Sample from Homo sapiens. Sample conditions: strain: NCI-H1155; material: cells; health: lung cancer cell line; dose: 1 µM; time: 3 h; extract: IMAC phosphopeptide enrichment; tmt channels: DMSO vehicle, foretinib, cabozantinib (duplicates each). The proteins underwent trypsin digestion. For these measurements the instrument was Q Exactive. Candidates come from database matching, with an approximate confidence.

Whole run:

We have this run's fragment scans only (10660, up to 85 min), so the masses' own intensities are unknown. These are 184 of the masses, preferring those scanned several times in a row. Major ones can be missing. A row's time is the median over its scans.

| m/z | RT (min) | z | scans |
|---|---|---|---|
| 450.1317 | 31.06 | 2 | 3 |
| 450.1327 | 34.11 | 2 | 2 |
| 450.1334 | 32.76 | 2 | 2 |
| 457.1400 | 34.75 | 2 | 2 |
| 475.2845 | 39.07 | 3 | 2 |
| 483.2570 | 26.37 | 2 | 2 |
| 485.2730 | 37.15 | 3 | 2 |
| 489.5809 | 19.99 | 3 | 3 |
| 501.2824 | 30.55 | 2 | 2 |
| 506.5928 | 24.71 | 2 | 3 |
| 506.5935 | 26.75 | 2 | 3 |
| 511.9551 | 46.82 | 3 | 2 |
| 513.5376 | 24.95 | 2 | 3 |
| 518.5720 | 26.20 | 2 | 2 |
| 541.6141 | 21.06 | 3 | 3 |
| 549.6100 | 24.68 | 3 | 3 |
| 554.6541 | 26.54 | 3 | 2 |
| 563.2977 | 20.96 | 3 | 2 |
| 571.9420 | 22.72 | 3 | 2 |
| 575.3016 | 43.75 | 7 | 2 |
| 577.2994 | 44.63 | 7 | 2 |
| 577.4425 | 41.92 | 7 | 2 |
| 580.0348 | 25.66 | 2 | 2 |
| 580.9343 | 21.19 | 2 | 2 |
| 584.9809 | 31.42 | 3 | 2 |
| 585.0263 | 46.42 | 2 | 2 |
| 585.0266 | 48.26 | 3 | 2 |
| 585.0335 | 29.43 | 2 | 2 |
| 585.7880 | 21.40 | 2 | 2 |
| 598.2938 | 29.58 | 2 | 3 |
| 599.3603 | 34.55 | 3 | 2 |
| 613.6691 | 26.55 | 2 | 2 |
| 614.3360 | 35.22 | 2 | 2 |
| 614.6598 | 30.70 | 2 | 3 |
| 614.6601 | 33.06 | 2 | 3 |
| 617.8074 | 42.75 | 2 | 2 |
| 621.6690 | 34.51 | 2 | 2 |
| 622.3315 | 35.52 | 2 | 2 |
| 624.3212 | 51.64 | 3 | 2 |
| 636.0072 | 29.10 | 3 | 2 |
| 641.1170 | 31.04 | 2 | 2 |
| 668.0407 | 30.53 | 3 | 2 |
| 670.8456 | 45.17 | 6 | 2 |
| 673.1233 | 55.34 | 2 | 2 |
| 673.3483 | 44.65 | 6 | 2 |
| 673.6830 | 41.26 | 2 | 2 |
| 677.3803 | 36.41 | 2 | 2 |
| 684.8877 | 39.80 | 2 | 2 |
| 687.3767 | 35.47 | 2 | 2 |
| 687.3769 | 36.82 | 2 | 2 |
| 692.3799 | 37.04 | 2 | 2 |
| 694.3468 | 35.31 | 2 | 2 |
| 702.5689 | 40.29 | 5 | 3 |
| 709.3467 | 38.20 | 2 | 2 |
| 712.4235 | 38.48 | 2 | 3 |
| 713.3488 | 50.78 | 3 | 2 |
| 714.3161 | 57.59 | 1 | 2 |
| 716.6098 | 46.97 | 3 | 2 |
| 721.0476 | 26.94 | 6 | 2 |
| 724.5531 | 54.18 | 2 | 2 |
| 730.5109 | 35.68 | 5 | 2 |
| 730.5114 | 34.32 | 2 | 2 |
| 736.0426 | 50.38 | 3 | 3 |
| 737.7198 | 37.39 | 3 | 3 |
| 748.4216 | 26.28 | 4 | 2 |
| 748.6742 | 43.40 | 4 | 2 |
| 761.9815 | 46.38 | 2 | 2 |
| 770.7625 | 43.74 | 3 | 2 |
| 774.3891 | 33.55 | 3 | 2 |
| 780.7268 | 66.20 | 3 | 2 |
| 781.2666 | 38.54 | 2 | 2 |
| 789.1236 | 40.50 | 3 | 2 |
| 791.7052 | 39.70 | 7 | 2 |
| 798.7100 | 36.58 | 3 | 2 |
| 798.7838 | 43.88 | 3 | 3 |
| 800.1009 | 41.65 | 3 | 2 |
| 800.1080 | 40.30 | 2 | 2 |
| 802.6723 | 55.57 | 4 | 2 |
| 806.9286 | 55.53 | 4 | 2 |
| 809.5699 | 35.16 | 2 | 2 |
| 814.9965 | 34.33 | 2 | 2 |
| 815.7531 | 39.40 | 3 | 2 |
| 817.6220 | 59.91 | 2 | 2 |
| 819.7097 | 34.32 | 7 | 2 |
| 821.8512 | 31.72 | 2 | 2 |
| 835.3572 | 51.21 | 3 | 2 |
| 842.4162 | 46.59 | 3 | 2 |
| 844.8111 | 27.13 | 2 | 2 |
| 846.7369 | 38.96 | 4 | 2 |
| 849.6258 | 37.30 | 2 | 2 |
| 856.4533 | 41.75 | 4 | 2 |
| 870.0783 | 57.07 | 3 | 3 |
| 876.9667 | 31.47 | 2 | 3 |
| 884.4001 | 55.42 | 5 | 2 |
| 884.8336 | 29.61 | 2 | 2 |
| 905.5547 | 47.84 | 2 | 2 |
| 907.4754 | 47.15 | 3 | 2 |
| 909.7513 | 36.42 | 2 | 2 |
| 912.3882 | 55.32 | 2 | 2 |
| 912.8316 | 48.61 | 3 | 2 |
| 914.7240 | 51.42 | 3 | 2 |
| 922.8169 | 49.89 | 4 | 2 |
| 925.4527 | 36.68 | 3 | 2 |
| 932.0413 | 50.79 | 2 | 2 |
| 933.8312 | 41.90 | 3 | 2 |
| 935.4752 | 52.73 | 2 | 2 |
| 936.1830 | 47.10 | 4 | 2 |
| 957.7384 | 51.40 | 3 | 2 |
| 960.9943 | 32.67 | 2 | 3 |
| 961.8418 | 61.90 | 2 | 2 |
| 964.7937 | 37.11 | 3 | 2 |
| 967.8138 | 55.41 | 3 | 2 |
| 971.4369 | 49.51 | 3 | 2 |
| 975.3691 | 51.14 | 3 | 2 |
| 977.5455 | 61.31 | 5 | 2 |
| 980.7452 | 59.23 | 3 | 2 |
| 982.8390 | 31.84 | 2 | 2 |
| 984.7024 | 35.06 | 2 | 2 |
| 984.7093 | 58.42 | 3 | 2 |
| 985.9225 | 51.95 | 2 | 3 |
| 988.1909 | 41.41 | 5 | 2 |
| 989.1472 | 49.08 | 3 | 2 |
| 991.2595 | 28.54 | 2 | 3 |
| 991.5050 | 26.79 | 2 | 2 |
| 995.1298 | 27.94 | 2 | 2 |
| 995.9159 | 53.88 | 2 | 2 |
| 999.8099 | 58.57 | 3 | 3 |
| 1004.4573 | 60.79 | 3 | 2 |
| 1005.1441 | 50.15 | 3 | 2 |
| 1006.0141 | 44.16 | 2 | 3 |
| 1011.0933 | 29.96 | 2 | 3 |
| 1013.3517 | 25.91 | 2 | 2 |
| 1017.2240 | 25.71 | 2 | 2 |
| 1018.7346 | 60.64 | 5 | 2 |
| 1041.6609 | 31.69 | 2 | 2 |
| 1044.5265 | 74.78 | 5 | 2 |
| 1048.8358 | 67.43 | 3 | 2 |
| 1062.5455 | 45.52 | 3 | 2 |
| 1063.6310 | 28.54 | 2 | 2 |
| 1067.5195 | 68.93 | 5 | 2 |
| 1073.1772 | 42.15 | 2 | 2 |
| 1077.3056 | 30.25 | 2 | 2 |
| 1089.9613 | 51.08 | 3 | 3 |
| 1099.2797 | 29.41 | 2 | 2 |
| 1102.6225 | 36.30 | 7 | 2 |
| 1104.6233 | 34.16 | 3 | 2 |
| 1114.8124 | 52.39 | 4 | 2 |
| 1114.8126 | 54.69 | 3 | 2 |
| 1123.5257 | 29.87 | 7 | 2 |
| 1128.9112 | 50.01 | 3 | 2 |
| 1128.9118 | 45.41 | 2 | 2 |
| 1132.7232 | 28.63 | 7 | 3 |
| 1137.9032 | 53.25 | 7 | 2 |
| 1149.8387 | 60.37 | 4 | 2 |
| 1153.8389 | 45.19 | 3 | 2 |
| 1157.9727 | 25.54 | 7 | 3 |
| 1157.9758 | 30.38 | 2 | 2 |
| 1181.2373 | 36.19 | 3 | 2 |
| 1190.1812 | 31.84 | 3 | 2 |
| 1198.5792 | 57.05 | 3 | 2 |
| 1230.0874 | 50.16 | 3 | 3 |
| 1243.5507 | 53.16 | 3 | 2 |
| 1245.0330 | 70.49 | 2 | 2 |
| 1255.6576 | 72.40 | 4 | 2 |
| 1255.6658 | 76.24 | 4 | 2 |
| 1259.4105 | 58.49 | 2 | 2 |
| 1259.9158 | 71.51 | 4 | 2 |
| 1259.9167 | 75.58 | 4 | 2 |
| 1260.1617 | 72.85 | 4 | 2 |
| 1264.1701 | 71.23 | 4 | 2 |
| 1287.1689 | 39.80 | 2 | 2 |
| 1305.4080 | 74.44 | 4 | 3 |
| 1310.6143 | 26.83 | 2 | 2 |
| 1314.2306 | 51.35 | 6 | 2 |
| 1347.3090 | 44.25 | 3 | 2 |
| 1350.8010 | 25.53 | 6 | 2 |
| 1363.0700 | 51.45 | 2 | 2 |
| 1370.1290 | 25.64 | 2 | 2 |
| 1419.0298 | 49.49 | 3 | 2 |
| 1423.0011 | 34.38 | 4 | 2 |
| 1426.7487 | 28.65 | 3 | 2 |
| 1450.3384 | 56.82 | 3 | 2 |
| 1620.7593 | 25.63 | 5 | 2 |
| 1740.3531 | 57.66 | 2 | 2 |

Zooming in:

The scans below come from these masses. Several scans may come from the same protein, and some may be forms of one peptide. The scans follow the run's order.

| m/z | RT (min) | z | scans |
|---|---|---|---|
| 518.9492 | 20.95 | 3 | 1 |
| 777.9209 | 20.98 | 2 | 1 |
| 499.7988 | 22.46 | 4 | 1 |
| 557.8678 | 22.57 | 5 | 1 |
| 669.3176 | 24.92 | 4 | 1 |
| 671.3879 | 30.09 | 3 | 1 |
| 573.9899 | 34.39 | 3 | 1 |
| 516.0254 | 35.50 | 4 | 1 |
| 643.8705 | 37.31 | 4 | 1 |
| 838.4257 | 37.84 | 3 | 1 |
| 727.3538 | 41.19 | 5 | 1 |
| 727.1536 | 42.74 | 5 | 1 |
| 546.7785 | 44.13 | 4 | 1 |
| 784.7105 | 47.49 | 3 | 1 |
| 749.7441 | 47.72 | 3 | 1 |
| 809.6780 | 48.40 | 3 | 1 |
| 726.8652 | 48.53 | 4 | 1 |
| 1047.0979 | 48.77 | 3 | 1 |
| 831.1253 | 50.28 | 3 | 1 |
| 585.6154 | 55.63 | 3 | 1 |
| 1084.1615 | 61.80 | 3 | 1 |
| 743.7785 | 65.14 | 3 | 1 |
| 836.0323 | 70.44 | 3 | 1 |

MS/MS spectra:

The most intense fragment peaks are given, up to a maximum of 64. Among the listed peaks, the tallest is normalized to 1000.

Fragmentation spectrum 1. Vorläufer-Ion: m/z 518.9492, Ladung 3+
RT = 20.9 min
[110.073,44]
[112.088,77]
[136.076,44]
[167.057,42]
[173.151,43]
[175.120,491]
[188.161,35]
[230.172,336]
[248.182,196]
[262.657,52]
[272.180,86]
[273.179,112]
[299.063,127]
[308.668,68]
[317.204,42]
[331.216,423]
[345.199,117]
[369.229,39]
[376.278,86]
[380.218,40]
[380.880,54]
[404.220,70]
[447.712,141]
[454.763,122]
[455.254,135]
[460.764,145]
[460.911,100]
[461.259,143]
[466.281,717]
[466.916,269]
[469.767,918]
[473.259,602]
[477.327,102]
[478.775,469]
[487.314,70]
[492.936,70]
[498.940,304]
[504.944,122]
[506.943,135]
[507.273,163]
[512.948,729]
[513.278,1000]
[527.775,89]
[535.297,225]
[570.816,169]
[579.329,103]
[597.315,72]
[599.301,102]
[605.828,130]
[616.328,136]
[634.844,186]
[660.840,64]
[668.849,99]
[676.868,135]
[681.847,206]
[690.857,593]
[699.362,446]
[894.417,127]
Candidate peptides: {"(tmt)-DRDYDK(tmt)ER": 0.90}
Peaks accounted for: 175.120 = y1, 331.216 = y3++, 527.775 = y6++, 605.828 = y7++, 404.220 = y7+++, 345.199 = b1, 616.328 = b3, 308.668 = b3++, 894.417 = b5, 447.712 = b5++, 690.857 = b7++, 380.218 = y4-NH3++, 461.259 = y5-H2O++, 597.315 = y7-NH3++, 599.301 = b3-NH3, 317.204 = a1, 512.948 = precursor-H2O+++, 513.278 = precursor-NH3+++, 112.088 = imm(R-NH3), 136.076 = imm(Y), 230.172 = tag ion

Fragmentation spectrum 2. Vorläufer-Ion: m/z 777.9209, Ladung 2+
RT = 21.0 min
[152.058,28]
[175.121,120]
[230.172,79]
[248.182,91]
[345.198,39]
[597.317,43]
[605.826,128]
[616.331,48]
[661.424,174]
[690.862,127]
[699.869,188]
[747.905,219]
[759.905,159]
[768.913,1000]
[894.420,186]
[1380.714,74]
Same neutral mass as scan 1, in a different charge state and at about the same time. The peaks in common include scan 1's b1, b3, b5, b7++, y1 and y7++.
Candidate peptides: {"(tmt)-DRDYDK(tmt)ER": 0.90}
Peaks accounted for: 175.121 = y1, 661.424 = y3, 605.826 = y7++, 345.198 = b1, 616.331 = b3, 894.420 = b5, 1380.714 = b7, 690.862 = b7++, 597.317 = y7-NH3++, 768.913 = precursor-H2O++, 230.172 = tag ion

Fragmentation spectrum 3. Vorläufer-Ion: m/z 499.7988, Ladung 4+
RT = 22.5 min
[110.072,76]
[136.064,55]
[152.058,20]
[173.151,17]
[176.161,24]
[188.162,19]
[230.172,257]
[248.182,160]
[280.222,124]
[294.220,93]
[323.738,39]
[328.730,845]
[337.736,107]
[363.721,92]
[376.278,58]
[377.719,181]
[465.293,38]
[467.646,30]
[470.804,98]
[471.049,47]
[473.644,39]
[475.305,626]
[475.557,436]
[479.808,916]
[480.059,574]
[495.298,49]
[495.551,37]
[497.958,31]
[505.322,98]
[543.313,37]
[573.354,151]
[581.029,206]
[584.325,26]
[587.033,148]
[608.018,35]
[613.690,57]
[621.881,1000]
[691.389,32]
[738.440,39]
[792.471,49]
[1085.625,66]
Candidate peptides: {"(tmt)-K(tmt)S(ph)PPK(tmt)ADEK(tmt)": 0.99}
Peaks accounted for: 376.278 = y1, 505.322 = y2, 691.389 = y4, 573.354 = y6++, 621.881 = y7++, 294.220 = b1++, 377.719 = b2++, 497.958 = b7+++, 328.730 = b2-H3PO4++, 475.305 = precursor-H3PO4++++, 495.298 = precursor-H2O++++, 738.440 = internal PPK(tmt)AD, 230.172 = tag ion, 475.557 = precursor-H3PO4++++ M+1, 495.551 = precursor-H2O++++ M+1

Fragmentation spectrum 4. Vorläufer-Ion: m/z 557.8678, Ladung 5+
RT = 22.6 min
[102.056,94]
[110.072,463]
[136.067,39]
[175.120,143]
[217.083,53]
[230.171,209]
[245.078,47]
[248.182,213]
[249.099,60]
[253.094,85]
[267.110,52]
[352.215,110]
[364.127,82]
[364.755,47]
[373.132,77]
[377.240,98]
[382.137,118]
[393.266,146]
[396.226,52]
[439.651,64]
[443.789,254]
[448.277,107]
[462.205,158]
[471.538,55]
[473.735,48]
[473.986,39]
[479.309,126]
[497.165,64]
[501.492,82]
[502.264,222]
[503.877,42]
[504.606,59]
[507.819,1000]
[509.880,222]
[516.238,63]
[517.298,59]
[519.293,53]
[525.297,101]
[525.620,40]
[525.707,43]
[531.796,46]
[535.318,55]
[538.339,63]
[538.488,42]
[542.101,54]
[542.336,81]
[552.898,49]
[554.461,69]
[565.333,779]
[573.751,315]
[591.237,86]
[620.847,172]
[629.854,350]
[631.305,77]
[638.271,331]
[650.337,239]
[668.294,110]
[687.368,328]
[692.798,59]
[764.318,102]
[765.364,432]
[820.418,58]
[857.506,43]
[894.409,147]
Candidate peptides: {"(tmt)-FASDDEHDEHDEN(deam)GATGPVK(tmt)R": 0.98}
Peaks accounted for: 175.120 = y1, 364.755 = y4++, 393.266 = y5++, 443.789 = y6++, 479.309 = y7++, 507.819 = y8++, 565.333 = y9++, 629.854 = y10++, 687.368 = y11++, 820.418 = y13++, 631.305 = y15+++, 377.240 = b1, 448.277 = b2, 650.337 = b4, 765.364 = b5, 894.409 = b6, 516.238 = b7++, 573.751 = b8++, 638.271 = b9++, 471.538 = b10+++, 764.318 = b11++, 509.880 = b11+++, 552.898 = b12+++, 591.237 = b13+++, 620.847 = y10-H2O++, 517.298 = b3-H2O, 554.461 = precursor-NH3^5, 217.083 = internal DE-CO, 245.078 = internal DE, 249.099 = internal EH-H2O, 253.094 = internal HD, 267.110 = internal EH, 364.127 = internal DEH-H2O, 382.137 = internal DEH, 497.165 = internal DDEH, 102.056 = imm(E), 110.072 = imm(H), 230.171 = tag ion

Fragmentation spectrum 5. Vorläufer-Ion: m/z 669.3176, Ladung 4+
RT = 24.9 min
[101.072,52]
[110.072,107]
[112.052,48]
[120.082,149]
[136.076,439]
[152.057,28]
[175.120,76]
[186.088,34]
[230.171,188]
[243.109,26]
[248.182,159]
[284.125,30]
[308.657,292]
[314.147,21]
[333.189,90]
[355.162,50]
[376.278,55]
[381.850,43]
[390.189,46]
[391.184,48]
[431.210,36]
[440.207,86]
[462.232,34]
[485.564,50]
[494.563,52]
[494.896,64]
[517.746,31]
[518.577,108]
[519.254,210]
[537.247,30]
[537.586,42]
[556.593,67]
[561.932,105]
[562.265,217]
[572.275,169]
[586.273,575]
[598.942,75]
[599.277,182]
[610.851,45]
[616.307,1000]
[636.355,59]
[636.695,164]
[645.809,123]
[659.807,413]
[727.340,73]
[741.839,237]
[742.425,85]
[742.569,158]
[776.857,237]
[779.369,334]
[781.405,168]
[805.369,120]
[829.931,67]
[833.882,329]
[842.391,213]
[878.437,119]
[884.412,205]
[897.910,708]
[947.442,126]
Candidate peptides: {"[+229.1629]-TREEEC[+58.0055]HFYAGGQVYPGEASR as its M+1 isotope": 0.85}
Peaks accounted for: 175.120 = y1, 333.189 = y3, 462.232 = y4, 519.254 = y5, 616.307 = y6, 308.657 = y6++, 779.369 = y7, 390.189 = y7++, 878.437 = y8, 741.839 = b9++, 494.896 = b9+++, 518.577 = b10+++, 556.593 = b12+++, 599.277 = b13+++, 431.210 = y8-NH3++, 186.088 = internal AGG, 243.109 = internal GGQ, 284.125 = internal PGE, 314.147 = internal AGGQ, 355.162 = internal PGEA, 101.072 = imm(Q), 110.072 = imm(H), 120.082 = imm(F), 136.076 = imm(Y), 230.171 = tag ion

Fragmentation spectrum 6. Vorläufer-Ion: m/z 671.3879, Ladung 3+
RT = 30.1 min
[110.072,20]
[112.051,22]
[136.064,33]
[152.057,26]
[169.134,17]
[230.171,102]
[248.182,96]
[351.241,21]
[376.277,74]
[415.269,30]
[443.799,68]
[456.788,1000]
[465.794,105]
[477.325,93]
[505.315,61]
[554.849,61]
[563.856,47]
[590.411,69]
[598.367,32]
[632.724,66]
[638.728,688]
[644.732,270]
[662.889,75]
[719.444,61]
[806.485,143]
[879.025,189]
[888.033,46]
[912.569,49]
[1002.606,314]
Candidate peptides: {"(tmt)-NK(tmt)AGT(ph)PVSELTK(tmt)": 0.99}
Peaks accounted for: 376.277 = y1, 477.325 = y2, 590.411 = y3, 806.485 = y5, 1002.606 = y7, 351.241 = b2++, 415.269 = b4++, 912.569 = b5-H3PO4, 456.788 = b5-H3PO4++, 505.315 = b6-H3PO4++, 554.849 = b7-H3PO4++, 598.367 = b8-H3PO4++, 662.889 = b9-H3PO4++, 638.728 = precursor-H3PO4+++, 230.171 = tag ion

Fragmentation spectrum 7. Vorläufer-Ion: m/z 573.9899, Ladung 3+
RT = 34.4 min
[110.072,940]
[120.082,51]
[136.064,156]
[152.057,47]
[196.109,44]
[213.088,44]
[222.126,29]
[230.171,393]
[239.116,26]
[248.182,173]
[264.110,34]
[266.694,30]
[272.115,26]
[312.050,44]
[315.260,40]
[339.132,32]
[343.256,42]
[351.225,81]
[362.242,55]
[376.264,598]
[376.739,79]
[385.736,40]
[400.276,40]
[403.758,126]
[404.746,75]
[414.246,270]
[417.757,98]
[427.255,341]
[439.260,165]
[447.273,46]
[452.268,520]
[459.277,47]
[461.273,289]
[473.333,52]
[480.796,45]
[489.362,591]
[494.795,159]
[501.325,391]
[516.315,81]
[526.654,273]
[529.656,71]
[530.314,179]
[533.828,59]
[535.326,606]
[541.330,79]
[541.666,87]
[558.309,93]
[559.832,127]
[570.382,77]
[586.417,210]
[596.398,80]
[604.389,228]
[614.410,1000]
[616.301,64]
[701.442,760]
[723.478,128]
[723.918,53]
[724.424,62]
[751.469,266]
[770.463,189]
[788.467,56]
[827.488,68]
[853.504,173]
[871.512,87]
Candidate peptides: {"(tmt)-IGTLHTS(ph)PDLK(tmt)": 0.75, "(tmt)-IGTLHT(ph)SPDLK(tmt)": 0.20}
The doubt is over which residue is modified.
Peaks accounted for, assuming the first: 489.362 = y2, 604.389 = y3, 701.442 = y4, 351.225 = y4++, 343.256 = b1, 400.276 = b2, 501.325 = b3, 614.410 = b4, 751.469 = b5, 616.301 = b9++, 770.463 = y5-H3PO4, 385.736 = y5-H3PO4++, 871.512 = y6-H3PO4, 596.398 = b4-H2O, 417.757 = b6-H2O++, 461.273 = b7-H3PO4++, 315.260 = a1, 473.333 = a3, 586.417 = a4, 723.478 = a5, 541.330 = precursor-H3PO4+++, 213.088 = internal PD, 239.116 = internal HT, 110.072 = imm(H), 230.171 = tag ion, 541.666 = precursor-H3PO4+++ M+1

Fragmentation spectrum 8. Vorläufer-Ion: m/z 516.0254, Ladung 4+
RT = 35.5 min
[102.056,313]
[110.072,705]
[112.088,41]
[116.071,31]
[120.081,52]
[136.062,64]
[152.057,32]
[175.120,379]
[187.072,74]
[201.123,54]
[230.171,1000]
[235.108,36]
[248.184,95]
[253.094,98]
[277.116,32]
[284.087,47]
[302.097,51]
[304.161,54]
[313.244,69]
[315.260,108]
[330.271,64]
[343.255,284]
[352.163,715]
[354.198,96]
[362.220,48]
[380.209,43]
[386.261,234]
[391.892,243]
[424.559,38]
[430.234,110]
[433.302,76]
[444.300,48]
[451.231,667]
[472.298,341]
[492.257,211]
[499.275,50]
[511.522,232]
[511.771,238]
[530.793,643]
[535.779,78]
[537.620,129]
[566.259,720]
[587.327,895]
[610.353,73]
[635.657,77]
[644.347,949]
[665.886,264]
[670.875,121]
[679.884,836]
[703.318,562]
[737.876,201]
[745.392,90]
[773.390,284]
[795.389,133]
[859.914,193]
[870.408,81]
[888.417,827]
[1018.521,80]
Candidate peptides: {"(tmt)-IEDGEDLK(tmt)HDFER": 0.99}
Peaks accounted for: 175.120 = y1, 304.161 = y2, 451.231 = y3, 566.259 = y4, 703.318 = y5, 352.163 = y5++, 235.108 = y5+++, 530.793 = y6++, 354.198 = y6+++, 391.892 = y7+++, 430.234 = y8+++, 737.876 = y10++, 492.257 = y10+++, 795.389 = y11++, 859.914 = y12++, 343.255 = b1, 472.298 = b2, 587.327 = b3, 644.347 = b4, 773.390 = b5, 888.417 = b6, 679.884 = b8++, 499.275 = b9+++, 537.620 = b10+++, 870.408 = b6-H2O, 670.875 = b8-H2O++, 315.260 = a1, 444.300 = a2, 745.392 = a5, 511.522 = precursor-H2O++++, 511.771 = precursor-NH3++++, 187.072 = internal GE, 253.094 = internal HD, 277.116 = internal FE, 284.087 = internal EDG-H2O, 302.097 = internal EDG, 610.353 = internal K(tmt)HD, 102.056 = imm(E), 110.072 = imm(H), 112.088 = imm(R-NH3), 120.081 = imm(F), 230.171 = tag ion

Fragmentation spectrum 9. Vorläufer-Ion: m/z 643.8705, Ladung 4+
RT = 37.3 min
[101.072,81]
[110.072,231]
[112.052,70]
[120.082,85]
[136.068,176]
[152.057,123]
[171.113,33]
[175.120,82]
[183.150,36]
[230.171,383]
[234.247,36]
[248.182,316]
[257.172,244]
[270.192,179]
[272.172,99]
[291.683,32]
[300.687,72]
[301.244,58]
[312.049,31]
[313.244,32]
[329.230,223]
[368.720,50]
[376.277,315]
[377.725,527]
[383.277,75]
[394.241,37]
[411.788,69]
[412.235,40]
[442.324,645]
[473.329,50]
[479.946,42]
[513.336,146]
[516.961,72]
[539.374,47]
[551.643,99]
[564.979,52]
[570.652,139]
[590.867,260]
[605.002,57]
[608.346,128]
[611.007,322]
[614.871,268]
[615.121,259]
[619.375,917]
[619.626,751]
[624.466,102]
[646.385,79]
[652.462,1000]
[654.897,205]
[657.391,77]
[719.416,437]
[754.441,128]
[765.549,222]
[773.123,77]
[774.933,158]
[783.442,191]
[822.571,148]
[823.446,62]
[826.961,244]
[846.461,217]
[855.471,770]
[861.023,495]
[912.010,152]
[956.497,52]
Candidate peptides: {"(tmt)-VLPLIGSQEQK(tmt)S(ph)PGSHK(tmt)": 0.99}
Peaks accounted for: 376.277 = y1, 513.336 = y2, 257.172 = y2++, 300.687 = y3++, 657.391 = y4, 754.441 = y5, 377.725 = y5++, 442.324 = b2, 539.374 = b3, 652.462 = b4, 765.549 = b5, 822.571 = b6, 291.683 = y3-H2O++, 368.720 = y5-H2O++, 412.235 = y6-H3PO4++, 590.867 = y7-H3PO4++, 654.897 = y8-H3PO4++, 719.416 = y9-H3PO4++, 783.442 = y10-H3PO4++, 826.961 = y11-H3PO4++, 855.471 = y12-H3PO4++, 912.010 = y13-H3PO4++, 861.023 = b12-H3PO4++, 301.244 = a1, 624.466 = a4, 619.375 = precursor-H3PO4++++, 171.113 = internal IG, 101.072 = imm(Q), 110.072 = imm(H), 230.171 = tag ion, 619.626 = precursor-H3PO4++++ M+1

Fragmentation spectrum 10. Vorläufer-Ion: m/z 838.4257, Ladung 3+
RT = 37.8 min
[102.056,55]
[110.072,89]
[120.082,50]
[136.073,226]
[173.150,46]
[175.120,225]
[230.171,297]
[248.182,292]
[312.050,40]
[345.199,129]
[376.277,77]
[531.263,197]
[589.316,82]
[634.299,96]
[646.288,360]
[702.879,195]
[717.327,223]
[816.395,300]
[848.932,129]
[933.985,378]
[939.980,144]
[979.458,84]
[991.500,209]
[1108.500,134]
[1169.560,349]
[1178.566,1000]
Candidate peptides: {"[+229.1629]-DADDAVYELNGK[+229.1629]ELC[+58.0055]GER": 0.90}
Peaks accounted for: 175.120 = y1, 345.199 = b1, 531.263 = b3, 646.288 = b4, 717.327 = b5, 816.395 = b6, 979.458 = b7, 1108.500 = b8, 939.980 = b13++, 102.056 = imm(E), 230.171 = tag ion

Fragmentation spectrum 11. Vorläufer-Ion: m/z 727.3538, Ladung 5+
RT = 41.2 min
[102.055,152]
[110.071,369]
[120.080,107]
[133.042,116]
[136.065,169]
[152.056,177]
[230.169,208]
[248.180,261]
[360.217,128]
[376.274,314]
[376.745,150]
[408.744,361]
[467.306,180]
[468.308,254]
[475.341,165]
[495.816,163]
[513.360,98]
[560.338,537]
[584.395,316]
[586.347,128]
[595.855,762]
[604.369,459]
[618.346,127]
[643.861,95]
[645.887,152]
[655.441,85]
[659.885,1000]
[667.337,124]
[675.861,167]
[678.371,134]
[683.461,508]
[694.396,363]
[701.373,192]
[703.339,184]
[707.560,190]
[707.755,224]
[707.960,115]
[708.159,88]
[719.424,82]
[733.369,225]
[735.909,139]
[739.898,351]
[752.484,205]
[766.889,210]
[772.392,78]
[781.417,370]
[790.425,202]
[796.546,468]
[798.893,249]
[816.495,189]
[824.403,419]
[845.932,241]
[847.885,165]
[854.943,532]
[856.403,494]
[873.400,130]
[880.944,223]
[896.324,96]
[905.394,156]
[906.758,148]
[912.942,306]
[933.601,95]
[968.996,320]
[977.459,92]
Candidate peptides: {"[+229.1629]-LGLAVIHGEAQC[+58.0055]TELDMDDGRHS[+79.9663]PPM[+15.9949]VK[+229.1629] as its M+1 isotope": 0.90}
Peaks accounted for: 376.274 = y1, 475.341 = y2, 719.424 = y4, 360.217 = y4++, 408.744 = y5++, 667.337 = y9++, 847.885 = y12++, 905.394 = y13++, 513.360 = b3, 584.395 = b4, 683.461 = b5, 796.546 = b6, 933.601 = b7, 467.306 = b7++, 495.816 = b8++, 560.338 = b9++, 595.855 = b10++, 659.885 = b11++, 604.369 = y3-H2O, 752.484 = y5-CH4SO, 376.745 = y5-CH4SO++, 618.346 = y9-H3PO4++, 675.861 = y10-H3PO4++, 733.369 = y11-H3PO4++, 798.893 = y12-H3PO4++, 856.403 = y13-H3PO4++, 912.942 = y14-H3PO4++, 977.459 = y15-H3PO4++, 707.560 = precursor-H3PO4^5, 102.055 = imm(E), 110.071 = imm(H), 230.169 = tag ion, 707.755 = precursor-H3PO4^5 M+1, 707.960 = precursor-H3PO4^5 M+2, 708.159 = precursor-H3PO4^5 M+3

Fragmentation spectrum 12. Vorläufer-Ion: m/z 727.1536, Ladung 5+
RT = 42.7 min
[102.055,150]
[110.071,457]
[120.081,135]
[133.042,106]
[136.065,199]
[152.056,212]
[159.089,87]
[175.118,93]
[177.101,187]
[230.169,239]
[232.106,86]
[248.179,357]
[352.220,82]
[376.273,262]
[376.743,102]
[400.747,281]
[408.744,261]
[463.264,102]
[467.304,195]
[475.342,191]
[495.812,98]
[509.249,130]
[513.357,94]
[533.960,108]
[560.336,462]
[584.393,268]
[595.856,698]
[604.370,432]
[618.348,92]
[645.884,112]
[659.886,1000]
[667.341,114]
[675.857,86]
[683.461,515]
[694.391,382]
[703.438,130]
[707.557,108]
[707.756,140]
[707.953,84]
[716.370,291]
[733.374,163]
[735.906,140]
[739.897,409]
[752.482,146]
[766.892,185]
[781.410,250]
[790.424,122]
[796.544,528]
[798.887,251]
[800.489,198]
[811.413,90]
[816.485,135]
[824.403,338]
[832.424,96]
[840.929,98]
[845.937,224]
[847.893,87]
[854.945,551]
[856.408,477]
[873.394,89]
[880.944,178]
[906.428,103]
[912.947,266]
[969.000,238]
Candidate peptides: {"[+229.1629]-LGLAVIHGEAQC[+58.0055]TELDMDDGRHS[+79.9663]PPM[+15.9949]VK[+229.1629]": 0.70, "[+229.1629]-LGLAVIHGEAQC[+58.0055]TELDMDDGRH[+15.9949]S[+79.9663]PPMVK[+229.1629]": 0.15}
The doubt is over which residue is modified.
Peaks accounted for, assuming the first: 376.273 = y1, 475.342 = y2, 816.485 = y5, 408.744 = y5++, 513.357 = b3, 584.393 = b4, 683.461 = b5, 796.544 = b6, 467.304 = b7++, 495.812 = b8++, 560.336 = b9++, 595.856 = b10++, 659.886 = b11++, 604.370 = y3-H2O, 752.482 = y5-CH4SO, 376.743 = y5-CH4SO++, 618.348 = y9-H3PO4++, 675.857 = y10-H3PO4++, 733.374 = y11-H3PO4++, 798.887 = y12-H3PO4++, 856.408 = y13-H3PO4++, 912.947 = y14-H3PO4++, 707.557 = precursor-H3PO4^5, 102.055 = imm(E), 110.071 = imm(H), 230.169 = tag ion, 707.756 = precursor-H3PO4^5 M+1, 707.953 = precursor-H3PO4^5 M+2

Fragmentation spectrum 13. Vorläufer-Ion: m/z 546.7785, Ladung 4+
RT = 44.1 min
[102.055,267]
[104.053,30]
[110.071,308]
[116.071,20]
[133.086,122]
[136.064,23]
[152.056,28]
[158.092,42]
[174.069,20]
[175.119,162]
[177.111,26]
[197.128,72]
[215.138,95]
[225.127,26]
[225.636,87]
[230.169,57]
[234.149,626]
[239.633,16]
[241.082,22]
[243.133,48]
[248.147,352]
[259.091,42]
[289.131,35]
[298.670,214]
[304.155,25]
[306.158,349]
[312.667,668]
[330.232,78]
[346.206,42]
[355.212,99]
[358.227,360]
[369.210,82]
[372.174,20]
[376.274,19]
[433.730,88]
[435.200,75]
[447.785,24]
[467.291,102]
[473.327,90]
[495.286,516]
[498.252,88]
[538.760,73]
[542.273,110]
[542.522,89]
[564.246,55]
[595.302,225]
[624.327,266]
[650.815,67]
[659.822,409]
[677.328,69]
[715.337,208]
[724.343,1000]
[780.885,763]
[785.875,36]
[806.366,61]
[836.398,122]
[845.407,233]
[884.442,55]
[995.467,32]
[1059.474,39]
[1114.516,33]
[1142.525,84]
Candidate peptides: {"(tmt)-QHEIEELNRELEEMR": 0.99}
Peaks accounted for: 175.119 = y1, 306.158 = y2, 435.200 = y3, 564.246 = y4, 677.328 = y5, 806.366 = y6, 538.760 = y8++, 595.302 = y9++, 659.822 = y10++, 724.343 = y11++, 780.885 = y12++, 845.407 = y13++, 358.227 = b1, 495.286 = b2, 248.147 = b2++, 624.327 = b3, 312.667 = b3++, 369.210 = b4++, 433.730 = b5++, 498.252 = b6++, 158.092 = y1-NH3, 289.131 = y2-NH3, 650.815 = y10-H2O++, 715.337 = y11-H2O++, 836.398 = y13-H2O++, 239.633 = b2-NH3++, 304.155 = b3-NH3++, 330.232 = a1, 467.291 = a2, 542.273 = precursor-H2O++++, 542.522 = precursor-NH3++++, 215.138 = internal EI-CO, 241.082 = internal EE-H2O, 243.133 = internal EI, 259.091 = internal EE, 372.174 = internal EIE, 102.055 = imm(E), 104.053 = imm(M), 110.071 = imm(H), 230.169 = tag ion

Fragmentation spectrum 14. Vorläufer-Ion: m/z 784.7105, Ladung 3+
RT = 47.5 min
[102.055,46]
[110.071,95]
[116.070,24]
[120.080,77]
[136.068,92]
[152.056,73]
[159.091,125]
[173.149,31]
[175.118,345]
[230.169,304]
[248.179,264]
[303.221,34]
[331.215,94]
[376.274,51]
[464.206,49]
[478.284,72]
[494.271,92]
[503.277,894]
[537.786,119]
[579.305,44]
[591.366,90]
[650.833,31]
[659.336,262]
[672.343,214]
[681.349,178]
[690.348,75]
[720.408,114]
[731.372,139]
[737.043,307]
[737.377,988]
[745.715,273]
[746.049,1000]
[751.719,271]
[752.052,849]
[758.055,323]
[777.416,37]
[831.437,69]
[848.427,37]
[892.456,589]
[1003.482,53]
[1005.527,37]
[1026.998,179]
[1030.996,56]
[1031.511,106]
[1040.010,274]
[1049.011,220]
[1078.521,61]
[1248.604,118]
Candidate peptides: {"(tmt)-TFLEGDWTS(ph)PSK(tmt)SSDR as its M+1 isotope": 0.90, "(tmt)-TFLEGDWTSPS(ph)K(tmt)SSDR as its M+1 isotope": 0.05}
The doubt is over which residue is modified.
Peaks accounted for, assuming the first: 175.118 = y1, 464.206 = y4, 503.277 = y7++, 331.215 = b1, 478.284 = b2, 591.366 = b3, 720.408 = b4, 892.456 = b6, 494.271 = y7-H2O++, 537.786 = y8-H3PO4++, 681.349 = y10-H3PO4++, 1248.604 = b9-H3PO4, 1040.010 = b15-H3PO4++, 303.221 = a1, 751.719 = precursor-H3PO4+++, 831.437 = internal PSK(tmt)SSD, 102.055 = imm(E), 120.080 = imm(F), 159.091 = imm(W), 230.169 = tag ion, 752.052 = precursor-H3PO4+++ M+1

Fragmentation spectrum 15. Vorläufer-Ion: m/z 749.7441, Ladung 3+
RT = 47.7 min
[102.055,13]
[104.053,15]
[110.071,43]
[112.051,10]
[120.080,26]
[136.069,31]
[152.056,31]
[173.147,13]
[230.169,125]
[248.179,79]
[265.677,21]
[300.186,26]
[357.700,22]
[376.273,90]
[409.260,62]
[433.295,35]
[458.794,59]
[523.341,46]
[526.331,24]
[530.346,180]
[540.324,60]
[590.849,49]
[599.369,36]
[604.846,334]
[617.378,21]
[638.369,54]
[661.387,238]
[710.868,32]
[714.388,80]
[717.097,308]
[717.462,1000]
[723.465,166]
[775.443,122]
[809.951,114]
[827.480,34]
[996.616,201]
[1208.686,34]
Candidate peptides: {"(tmt)-TK(tmt)EVYELLDS(ph)PGK(tmt) as its M+1 isotope": 0.99}
Peaks accounted for: 376.273 = y1, 433.295 = y2, 530.346 = y3, 265.677 = y3++, 409.260 = b3++, 458.794 = b4++, 540.324 = b5++, 1208.686 = b6, 604.846 = b6++, 661.387 = b7++, 775.443 = b9++, 599.369 = y4-H3PO4, 300.186 = y4-H3PO4++, 714.388 = y5-H3PO4, 357.700 = y5-H3PO4++, 827.480 = y6-H3PO4, 809.951 = b10-H3PO4++, 102.055 = imm(E), 230.169 = tag ion

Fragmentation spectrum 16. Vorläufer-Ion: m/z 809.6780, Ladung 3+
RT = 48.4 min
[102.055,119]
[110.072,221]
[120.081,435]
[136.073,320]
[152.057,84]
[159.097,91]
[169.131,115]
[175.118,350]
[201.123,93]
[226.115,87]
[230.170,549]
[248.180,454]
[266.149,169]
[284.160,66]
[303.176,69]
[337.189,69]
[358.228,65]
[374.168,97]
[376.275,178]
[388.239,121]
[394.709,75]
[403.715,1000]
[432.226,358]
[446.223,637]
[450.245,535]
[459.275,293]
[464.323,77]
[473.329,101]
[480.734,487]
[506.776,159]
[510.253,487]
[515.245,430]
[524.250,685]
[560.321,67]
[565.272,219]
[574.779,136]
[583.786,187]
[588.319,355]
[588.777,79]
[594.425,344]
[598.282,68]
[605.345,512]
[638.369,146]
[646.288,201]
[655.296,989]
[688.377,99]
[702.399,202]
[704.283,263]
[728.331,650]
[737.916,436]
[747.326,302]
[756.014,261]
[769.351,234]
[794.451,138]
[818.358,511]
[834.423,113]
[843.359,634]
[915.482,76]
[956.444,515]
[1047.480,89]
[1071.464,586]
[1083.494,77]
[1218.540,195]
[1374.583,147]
Candidate peptides: {"(tmt)-SAAEM(ox)Y(ph)GSSFDLDYDFQR": 0.40, "(tmt)-SAAEM(ox)YGS(ph)SFDLDYDFQR": 0.30, "(tmt)-SAAEM(ox)YGSS(ph)FDLDYDFQR": 0.25}
The doubt is over which residue is modified.
Peaks accounted for, assuming the first: 175.118 = y1, 303.176 = y2, 450.245 = y3, 565.272 = y4, 728.331 = y5, 843.359 = y6, 956.444 = y7, 1071.464 = y8, 1218.540 = y9, 388.239 = b2, 459.275 = b3, 588.319 = b4, 1374.583 = y11-H2O, 560.321 = a4, 102.055 = imm(E), 120.081 = imm(F), 136.073 = imm(Y), 230.170 = tag ion

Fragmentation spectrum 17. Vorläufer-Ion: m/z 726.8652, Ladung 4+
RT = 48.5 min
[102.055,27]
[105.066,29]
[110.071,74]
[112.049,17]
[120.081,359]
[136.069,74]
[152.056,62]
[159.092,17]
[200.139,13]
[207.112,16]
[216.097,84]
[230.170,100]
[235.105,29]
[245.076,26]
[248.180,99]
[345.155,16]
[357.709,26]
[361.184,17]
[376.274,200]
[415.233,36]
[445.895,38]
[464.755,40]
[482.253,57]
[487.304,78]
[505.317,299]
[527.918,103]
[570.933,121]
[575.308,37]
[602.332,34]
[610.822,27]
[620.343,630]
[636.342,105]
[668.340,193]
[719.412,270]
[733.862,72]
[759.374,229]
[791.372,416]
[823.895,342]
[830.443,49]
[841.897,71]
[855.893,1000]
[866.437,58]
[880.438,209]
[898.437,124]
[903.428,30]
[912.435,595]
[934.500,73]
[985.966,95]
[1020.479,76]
Candidate peptides: {"(tmt)-HDK(tmt)YM(ox)ADMDELFSQVDEK(tmt)": 0.99}
Peaks accounted for: 376.274 = y1, 505.317 = y2, 620.343 = y3, 719.412 = y4, 934.500 = y6, 482.253 = b2, 575.308 = b5++, 610.822 = b6++, 668.340 = b7++, 445.895 = b7+++, 733.862 = b8++, 791.372 = b9++, 527.918 = b9+++, 855.893 = b10++, 570.933 = b10+++, 912.435 = b11++, 985.966 = b12++, 487.304 = y2-H2O, 602.332 = y3-H2O, 830.443 = y5-NH3, 415.233 = y5-H2O++, 903.428 = b11-H2O++, 1020.479 = b13-H2O++, 207.112 = internal FS-CO, 216.097 = internal SQ, 235.105 = internal FS, 245.076 = internal DE, 102.055 = imm(E), 110.071 = imm(H), 120.081 = imm(F), 230.170 = tag ion

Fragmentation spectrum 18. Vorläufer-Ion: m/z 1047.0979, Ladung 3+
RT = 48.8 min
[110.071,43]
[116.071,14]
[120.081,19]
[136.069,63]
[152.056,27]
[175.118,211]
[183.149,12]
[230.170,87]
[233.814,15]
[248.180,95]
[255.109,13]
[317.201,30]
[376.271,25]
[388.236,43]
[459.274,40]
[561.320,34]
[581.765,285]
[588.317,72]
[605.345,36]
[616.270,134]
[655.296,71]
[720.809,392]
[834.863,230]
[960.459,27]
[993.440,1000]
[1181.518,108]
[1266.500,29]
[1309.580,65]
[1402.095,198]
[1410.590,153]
Candidate peptides: {"(tmt)-SAAEM(ox)YGS(ph)SFDLDYDFQRDYYDR": 0.40, "(tmt)-SAAEM(ox)YGSS(ph)FDLDYDFQRDYYDR": 0.35, "(tmt)-SAAEM(ox)Y(ph)GSSFDLDYDFQRDYYDR": 0.10}
The doubt is over which residue is modified.
Peaks accounted for, assuming the first: 175.118 = y1, 616.270 = y4, 581.765 = y8++, 720.809 = y10++, 834.863 = y12++, 317.201 = b1, 388.236 = b2, 459.274 = b3, 588.317 = b4, 120.081 = imm(F), 230.170 = tag ion

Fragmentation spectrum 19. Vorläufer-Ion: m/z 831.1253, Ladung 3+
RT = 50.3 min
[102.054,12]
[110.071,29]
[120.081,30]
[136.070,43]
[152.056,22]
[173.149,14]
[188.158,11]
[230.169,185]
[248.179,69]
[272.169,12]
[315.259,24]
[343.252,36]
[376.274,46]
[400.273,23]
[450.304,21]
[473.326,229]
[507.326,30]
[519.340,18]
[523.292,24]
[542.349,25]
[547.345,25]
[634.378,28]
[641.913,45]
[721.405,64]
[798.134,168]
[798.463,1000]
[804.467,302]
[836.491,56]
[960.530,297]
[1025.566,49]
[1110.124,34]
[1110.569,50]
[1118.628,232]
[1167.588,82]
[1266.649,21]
Candidate peptides: {"(tmt)-LGFSSPYEGVLNK(tmt)S(ph)PK(tmt) as its M+1 isotope": 0.99}
Peaks accounted for: 376.274 = y1, 473.326 = y2, 343.252 = b1, 400.273 = b2, 547.345 = b3, 634.378 = b4, 721.405 = b5, 1110.569 = b8, 1167.588 = b9, 1266.649 = b10, 542.349 = y3-H3PO4, 450.304 = y4-H3PO4++, 507.326 = y5-H3PO4++, 641.913 = y8-H3PO4++, 836.491 = y11-H3PO4++, 1025.566 = y15-H3PO4++, 960.530 = b14-H3PO4++, 315.259 = a1, 798.134 = precursor-H3PO4+++, 102.054 = imm(E), 120.081 = imm(F), 230.169 = tag ion, 798.463 = precursor-H3PO4+++ M+1

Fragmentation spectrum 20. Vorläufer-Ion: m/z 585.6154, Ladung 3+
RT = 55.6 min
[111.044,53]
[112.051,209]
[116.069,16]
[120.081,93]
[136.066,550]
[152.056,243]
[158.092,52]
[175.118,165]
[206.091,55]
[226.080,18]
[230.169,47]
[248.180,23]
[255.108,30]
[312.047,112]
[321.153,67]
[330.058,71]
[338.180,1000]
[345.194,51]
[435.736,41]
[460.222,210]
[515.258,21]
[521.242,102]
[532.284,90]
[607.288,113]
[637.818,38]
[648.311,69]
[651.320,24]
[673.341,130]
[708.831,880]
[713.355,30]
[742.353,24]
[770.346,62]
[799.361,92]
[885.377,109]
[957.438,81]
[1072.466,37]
Candidate peptides: {"(tmt)-DDFYDRLFDYR as its M+1 isotope": 0.99}
Peaks accounted for: 175.118 = y1, 338.180 = y2, 713.355 = y5, 345.194 = b1, 460.222 = b2, 607.288 = b3, 770.346 = b4, 885.377 = b5, 521.242 = b6++, 651.320 = b8++, 708.831 = b9++, 158.092 = y1-NH3, 321.153 = y2-NH3, 742.353 = a4, 532.284 = internal DRLF, 120.081 = imm(F), 230.169 = tag ion

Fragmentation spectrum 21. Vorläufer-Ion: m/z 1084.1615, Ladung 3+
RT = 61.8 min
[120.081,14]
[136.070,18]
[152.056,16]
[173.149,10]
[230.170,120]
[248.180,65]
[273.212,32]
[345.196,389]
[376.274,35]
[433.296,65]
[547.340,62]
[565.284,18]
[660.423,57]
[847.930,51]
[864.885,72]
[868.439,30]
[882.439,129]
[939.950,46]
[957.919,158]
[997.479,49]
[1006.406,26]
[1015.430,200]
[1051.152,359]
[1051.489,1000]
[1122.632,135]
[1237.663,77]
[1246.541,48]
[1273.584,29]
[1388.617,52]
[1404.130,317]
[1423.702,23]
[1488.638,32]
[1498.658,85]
Candidate peptides: {"(tmt)-NGYGFVEFEDS(ph)RDADDAVYELNGK(tmt) as its M+2 isotope": 0.70, "(tmt)-N(deam)GY(ph)GFVEFEDSRDADDAVYELNGK(tmt) as its M+1 isotope": 0.20}
Peaks accounted for, assuming the first: 376.274 = y1, 433.296 = y2, 547.340 = y3, 660.423 = y4, 1122.632 = y8, 1237.663 = y9, 847.930 = y13++, 1006.406 = b15++, 882.439 = y14-H3PO4++, 939.950 = y15-H3PO4++, 120.081 = imm(F), 230.170 = tag ion

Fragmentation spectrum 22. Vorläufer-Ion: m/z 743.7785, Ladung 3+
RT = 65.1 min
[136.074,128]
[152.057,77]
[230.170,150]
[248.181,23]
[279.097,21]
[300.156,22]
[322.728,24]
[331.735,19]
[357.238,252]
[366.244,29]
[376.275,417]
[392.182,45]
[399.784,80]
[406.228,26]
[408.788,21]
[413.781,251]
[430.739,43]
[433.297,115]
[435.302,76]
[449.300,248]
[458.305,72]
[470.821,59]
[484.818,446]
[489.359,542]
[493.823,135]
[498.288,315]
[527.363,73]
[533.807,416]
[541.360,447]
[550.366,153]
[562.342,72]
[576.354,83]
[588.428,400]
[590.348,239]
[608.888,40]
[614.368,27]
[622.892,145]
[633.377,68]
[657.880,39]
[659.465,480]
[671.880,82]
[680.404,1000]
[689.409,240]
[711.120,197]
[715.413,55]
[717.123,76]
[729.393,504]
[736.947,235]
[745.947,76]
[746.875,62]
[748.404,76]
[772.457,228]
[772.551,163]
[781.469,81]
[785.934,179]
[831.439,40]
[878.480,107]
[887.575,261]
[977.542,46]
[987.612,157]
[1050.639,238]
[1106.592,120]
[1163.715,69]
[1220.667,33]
Candidate peptides: {"(tmt)-K(tmt)GS(ph)LAALYDLAVLK(tmt)": 0.99}
Peaks accounted for: 376.275 = y1, 489.359 = y2, 588.428 = y3, 659.465 = y4, 772.551 = y5, 887.575 = y6, 1050.639 = y7, 1163.715 = y8, 322.728 = b2++, 406.228 = b3++, 498.288 = b5++, 533.807 = b6++, 590.348 = b7++, 671.880 = b8++, 729.393 = b9++, 785.934 = b10++, 357.238 = b3-H3PO4++, 413.781 = b4-H3PO4++, 449.300 = b5-H3PO4++, 484.818 = b6-H3PO4++, 541.360 = b7-H3PO4++, 622.892 = b8-H3PO4++, 680.404 = b9-H3PO4++, 736.947 = b10-H3PO4++, 711.120 = precursor-H3PO4+++, 279.097 = internal YD, 300.156 = internal DLA, 392.182 = internal LYD, 136.074 = imm(Y), 230.170 = tag ion

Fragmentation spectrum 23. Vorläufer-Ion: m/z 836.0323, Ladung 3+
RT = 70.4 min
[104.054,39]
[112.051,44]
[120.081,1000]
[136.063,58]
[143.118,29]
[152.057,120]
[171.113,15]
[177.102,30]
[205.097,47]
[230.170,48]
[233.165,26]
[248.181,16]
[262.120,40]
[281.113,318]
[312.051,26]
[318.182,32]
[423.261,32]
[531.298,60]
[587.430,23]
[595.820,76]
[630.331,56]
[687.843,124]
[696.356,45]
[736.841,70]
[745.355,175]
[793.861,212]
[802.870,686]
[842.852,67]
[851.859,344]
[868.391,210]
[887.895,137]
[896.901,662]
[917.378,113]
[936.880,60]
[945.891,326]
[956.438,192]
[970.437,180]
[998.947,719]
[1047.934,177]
Candidate peptides: no reliable match

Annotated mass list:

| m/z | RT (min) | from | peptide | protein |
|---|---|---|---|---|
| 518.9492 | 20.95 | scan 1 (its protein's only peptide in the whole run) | (tmt)-DRDYDK(tmt)ER | PRPF38B (rests on one peptide) |
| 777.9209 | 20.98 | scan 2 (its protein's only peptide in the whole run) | (tmt)-DRDYDK(tmt)ER | PRPF38B (rests on one peptide) |
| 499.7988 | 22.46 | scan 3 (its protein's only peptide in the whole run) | (tmt)-K(tmt)S(ph)PPK(tmt)ADEK(tmt) | PPIG (rests on one peptide) |
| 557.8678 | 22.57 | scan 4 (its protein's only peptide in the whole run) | (tmt)-FASDDEHDEHDEN(deam)GATGPVK(tmt)R | SSB (rests on one peptide) |
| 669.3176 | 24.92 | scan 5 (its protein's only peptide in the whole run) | [+229.1629]-TREEEC[+58.0055]HFYAGGQVYPGEASR as its M+1 isotope | PRDX4 (rests on one peptide) |
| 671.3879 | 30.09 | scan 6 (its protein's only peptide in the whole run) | (tmt)-NK(tmt)AGT(ph)PVSELTK(tmt) | N4BP1 (rests on one peptide) |
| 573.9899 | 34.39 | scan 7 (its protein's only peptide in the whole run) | (tmt)-IGTLHTS(ph)PDLK(tmt) (site uncertain) | HPS5 (rests on one peptide) |
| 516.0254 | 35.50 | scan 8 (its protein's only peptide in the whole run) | (tmt)-IEDGEDLK(tmt)HDFER | MYO9B (rests on one peptide) |
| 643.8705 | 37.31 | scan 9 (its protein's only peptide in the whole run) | (tmt)-VLPLIGSQEQK(tmt)S(ph)PGSHK(tmt) | KIF1B (rests on one peptide) |
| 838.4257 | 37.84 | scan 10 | [+229.1629]-DADDAVYELNGK[+229.1629]ELC[+58.0055]GER | SRSF6 |
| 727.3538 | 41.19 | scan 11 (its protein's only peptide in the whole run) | [+229.1629]-LGLAVIHGEAQC[+58.0055]TELDMDDGRHS[+79.9663]PPM[+15.9949]VK[+229.1629] as its M+1 isotope | PRPSAP1 (rests on one peptide) |
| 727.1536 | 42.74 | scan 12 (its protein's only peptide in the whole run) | [+229.1629]-LGLAVIHGEAQC[+58.0055]TELDMDDGRHS[+79.9663]PPM[+15.9949]VK[+229.1629] (site uncertain) | PRPSAP1 (rests on one peptide) |
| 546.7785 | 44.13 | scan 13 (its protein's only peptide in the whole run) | (tmt)-QHEIEELNRELEEMR | AKAP9 (rests on one peptide) |
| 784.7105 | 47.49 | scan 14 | (tmt)-TFLEGDWTS(ph)PSK(tmt)SSDR as its M+1 isotope (site uncertain) | RBM15B |
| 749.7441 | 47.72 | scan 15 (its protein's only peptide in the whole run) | (tmt)-TK(tmt)EVYELLDS(ph)PGK(tmt) as its M+1 isotope | PAICS (rests on one peptide) |
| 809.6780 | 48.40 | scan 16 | (tmt)-SAAEM(ox)Y(ph)GSSFDLDYDFQR (site uncertain) | a variant or close relative of HNRNPC |
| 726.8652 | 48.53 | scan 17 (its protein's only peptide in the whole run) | (tmt)-HDK(tmt)YM(ox)ADMDELFSQVDEK(tmt) | STUB1 (rests on one peptide) |
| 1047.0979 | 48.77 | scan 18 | (tmt)-SAAEM(ox)YGS(ph)SFDLDYDFQRDYYDR (site uncertain) | a variant or close relative of HNRNPC |
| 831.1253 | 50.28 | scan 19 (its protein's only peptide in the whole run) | (tmt)-LGFSSPYEGVLNK(tmt)S(ph)PK(tmt) as its M+1 isotope | MYO9B (rests on one peptide) |
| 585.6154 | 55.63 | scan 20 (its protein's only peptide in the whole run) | (tmt)-DDFYDRLFDYR as its M+1 isotope | RALY (rests on one peptide) |
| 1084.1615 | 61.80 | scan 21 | (tmt)-NGYGFVEFEDS(ph)RDADDAVYELNGK(tmt) as its M+2 isotope (modification uncertain) | SRSF6 |
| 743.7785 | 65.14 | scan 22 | (tmt)-K(tmt)GS(ph)LAALYDLAVLK(tmt) | NFRKB |
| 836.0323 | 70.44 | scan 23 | no label | - |

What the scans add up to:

- Scans 8 and 19: 2 peptides of Unconventional myosin-IXb (MYO9B, Q13459). These scans cover residues 371-383 and 1922-1937 of its 2157 residues.
- Scans 10 and 21: 2 peptides of Serine/arginine-rich splicing factor 6 (SRSF6, Q13247). These scans cover residues 35-64 of its 344 residues.
- Scans 16 and 18: 2 peptides of Heterogeneous nuclear ribonucleoproteins C1/C2 (HNRNPC, P07910) or of its close relatives.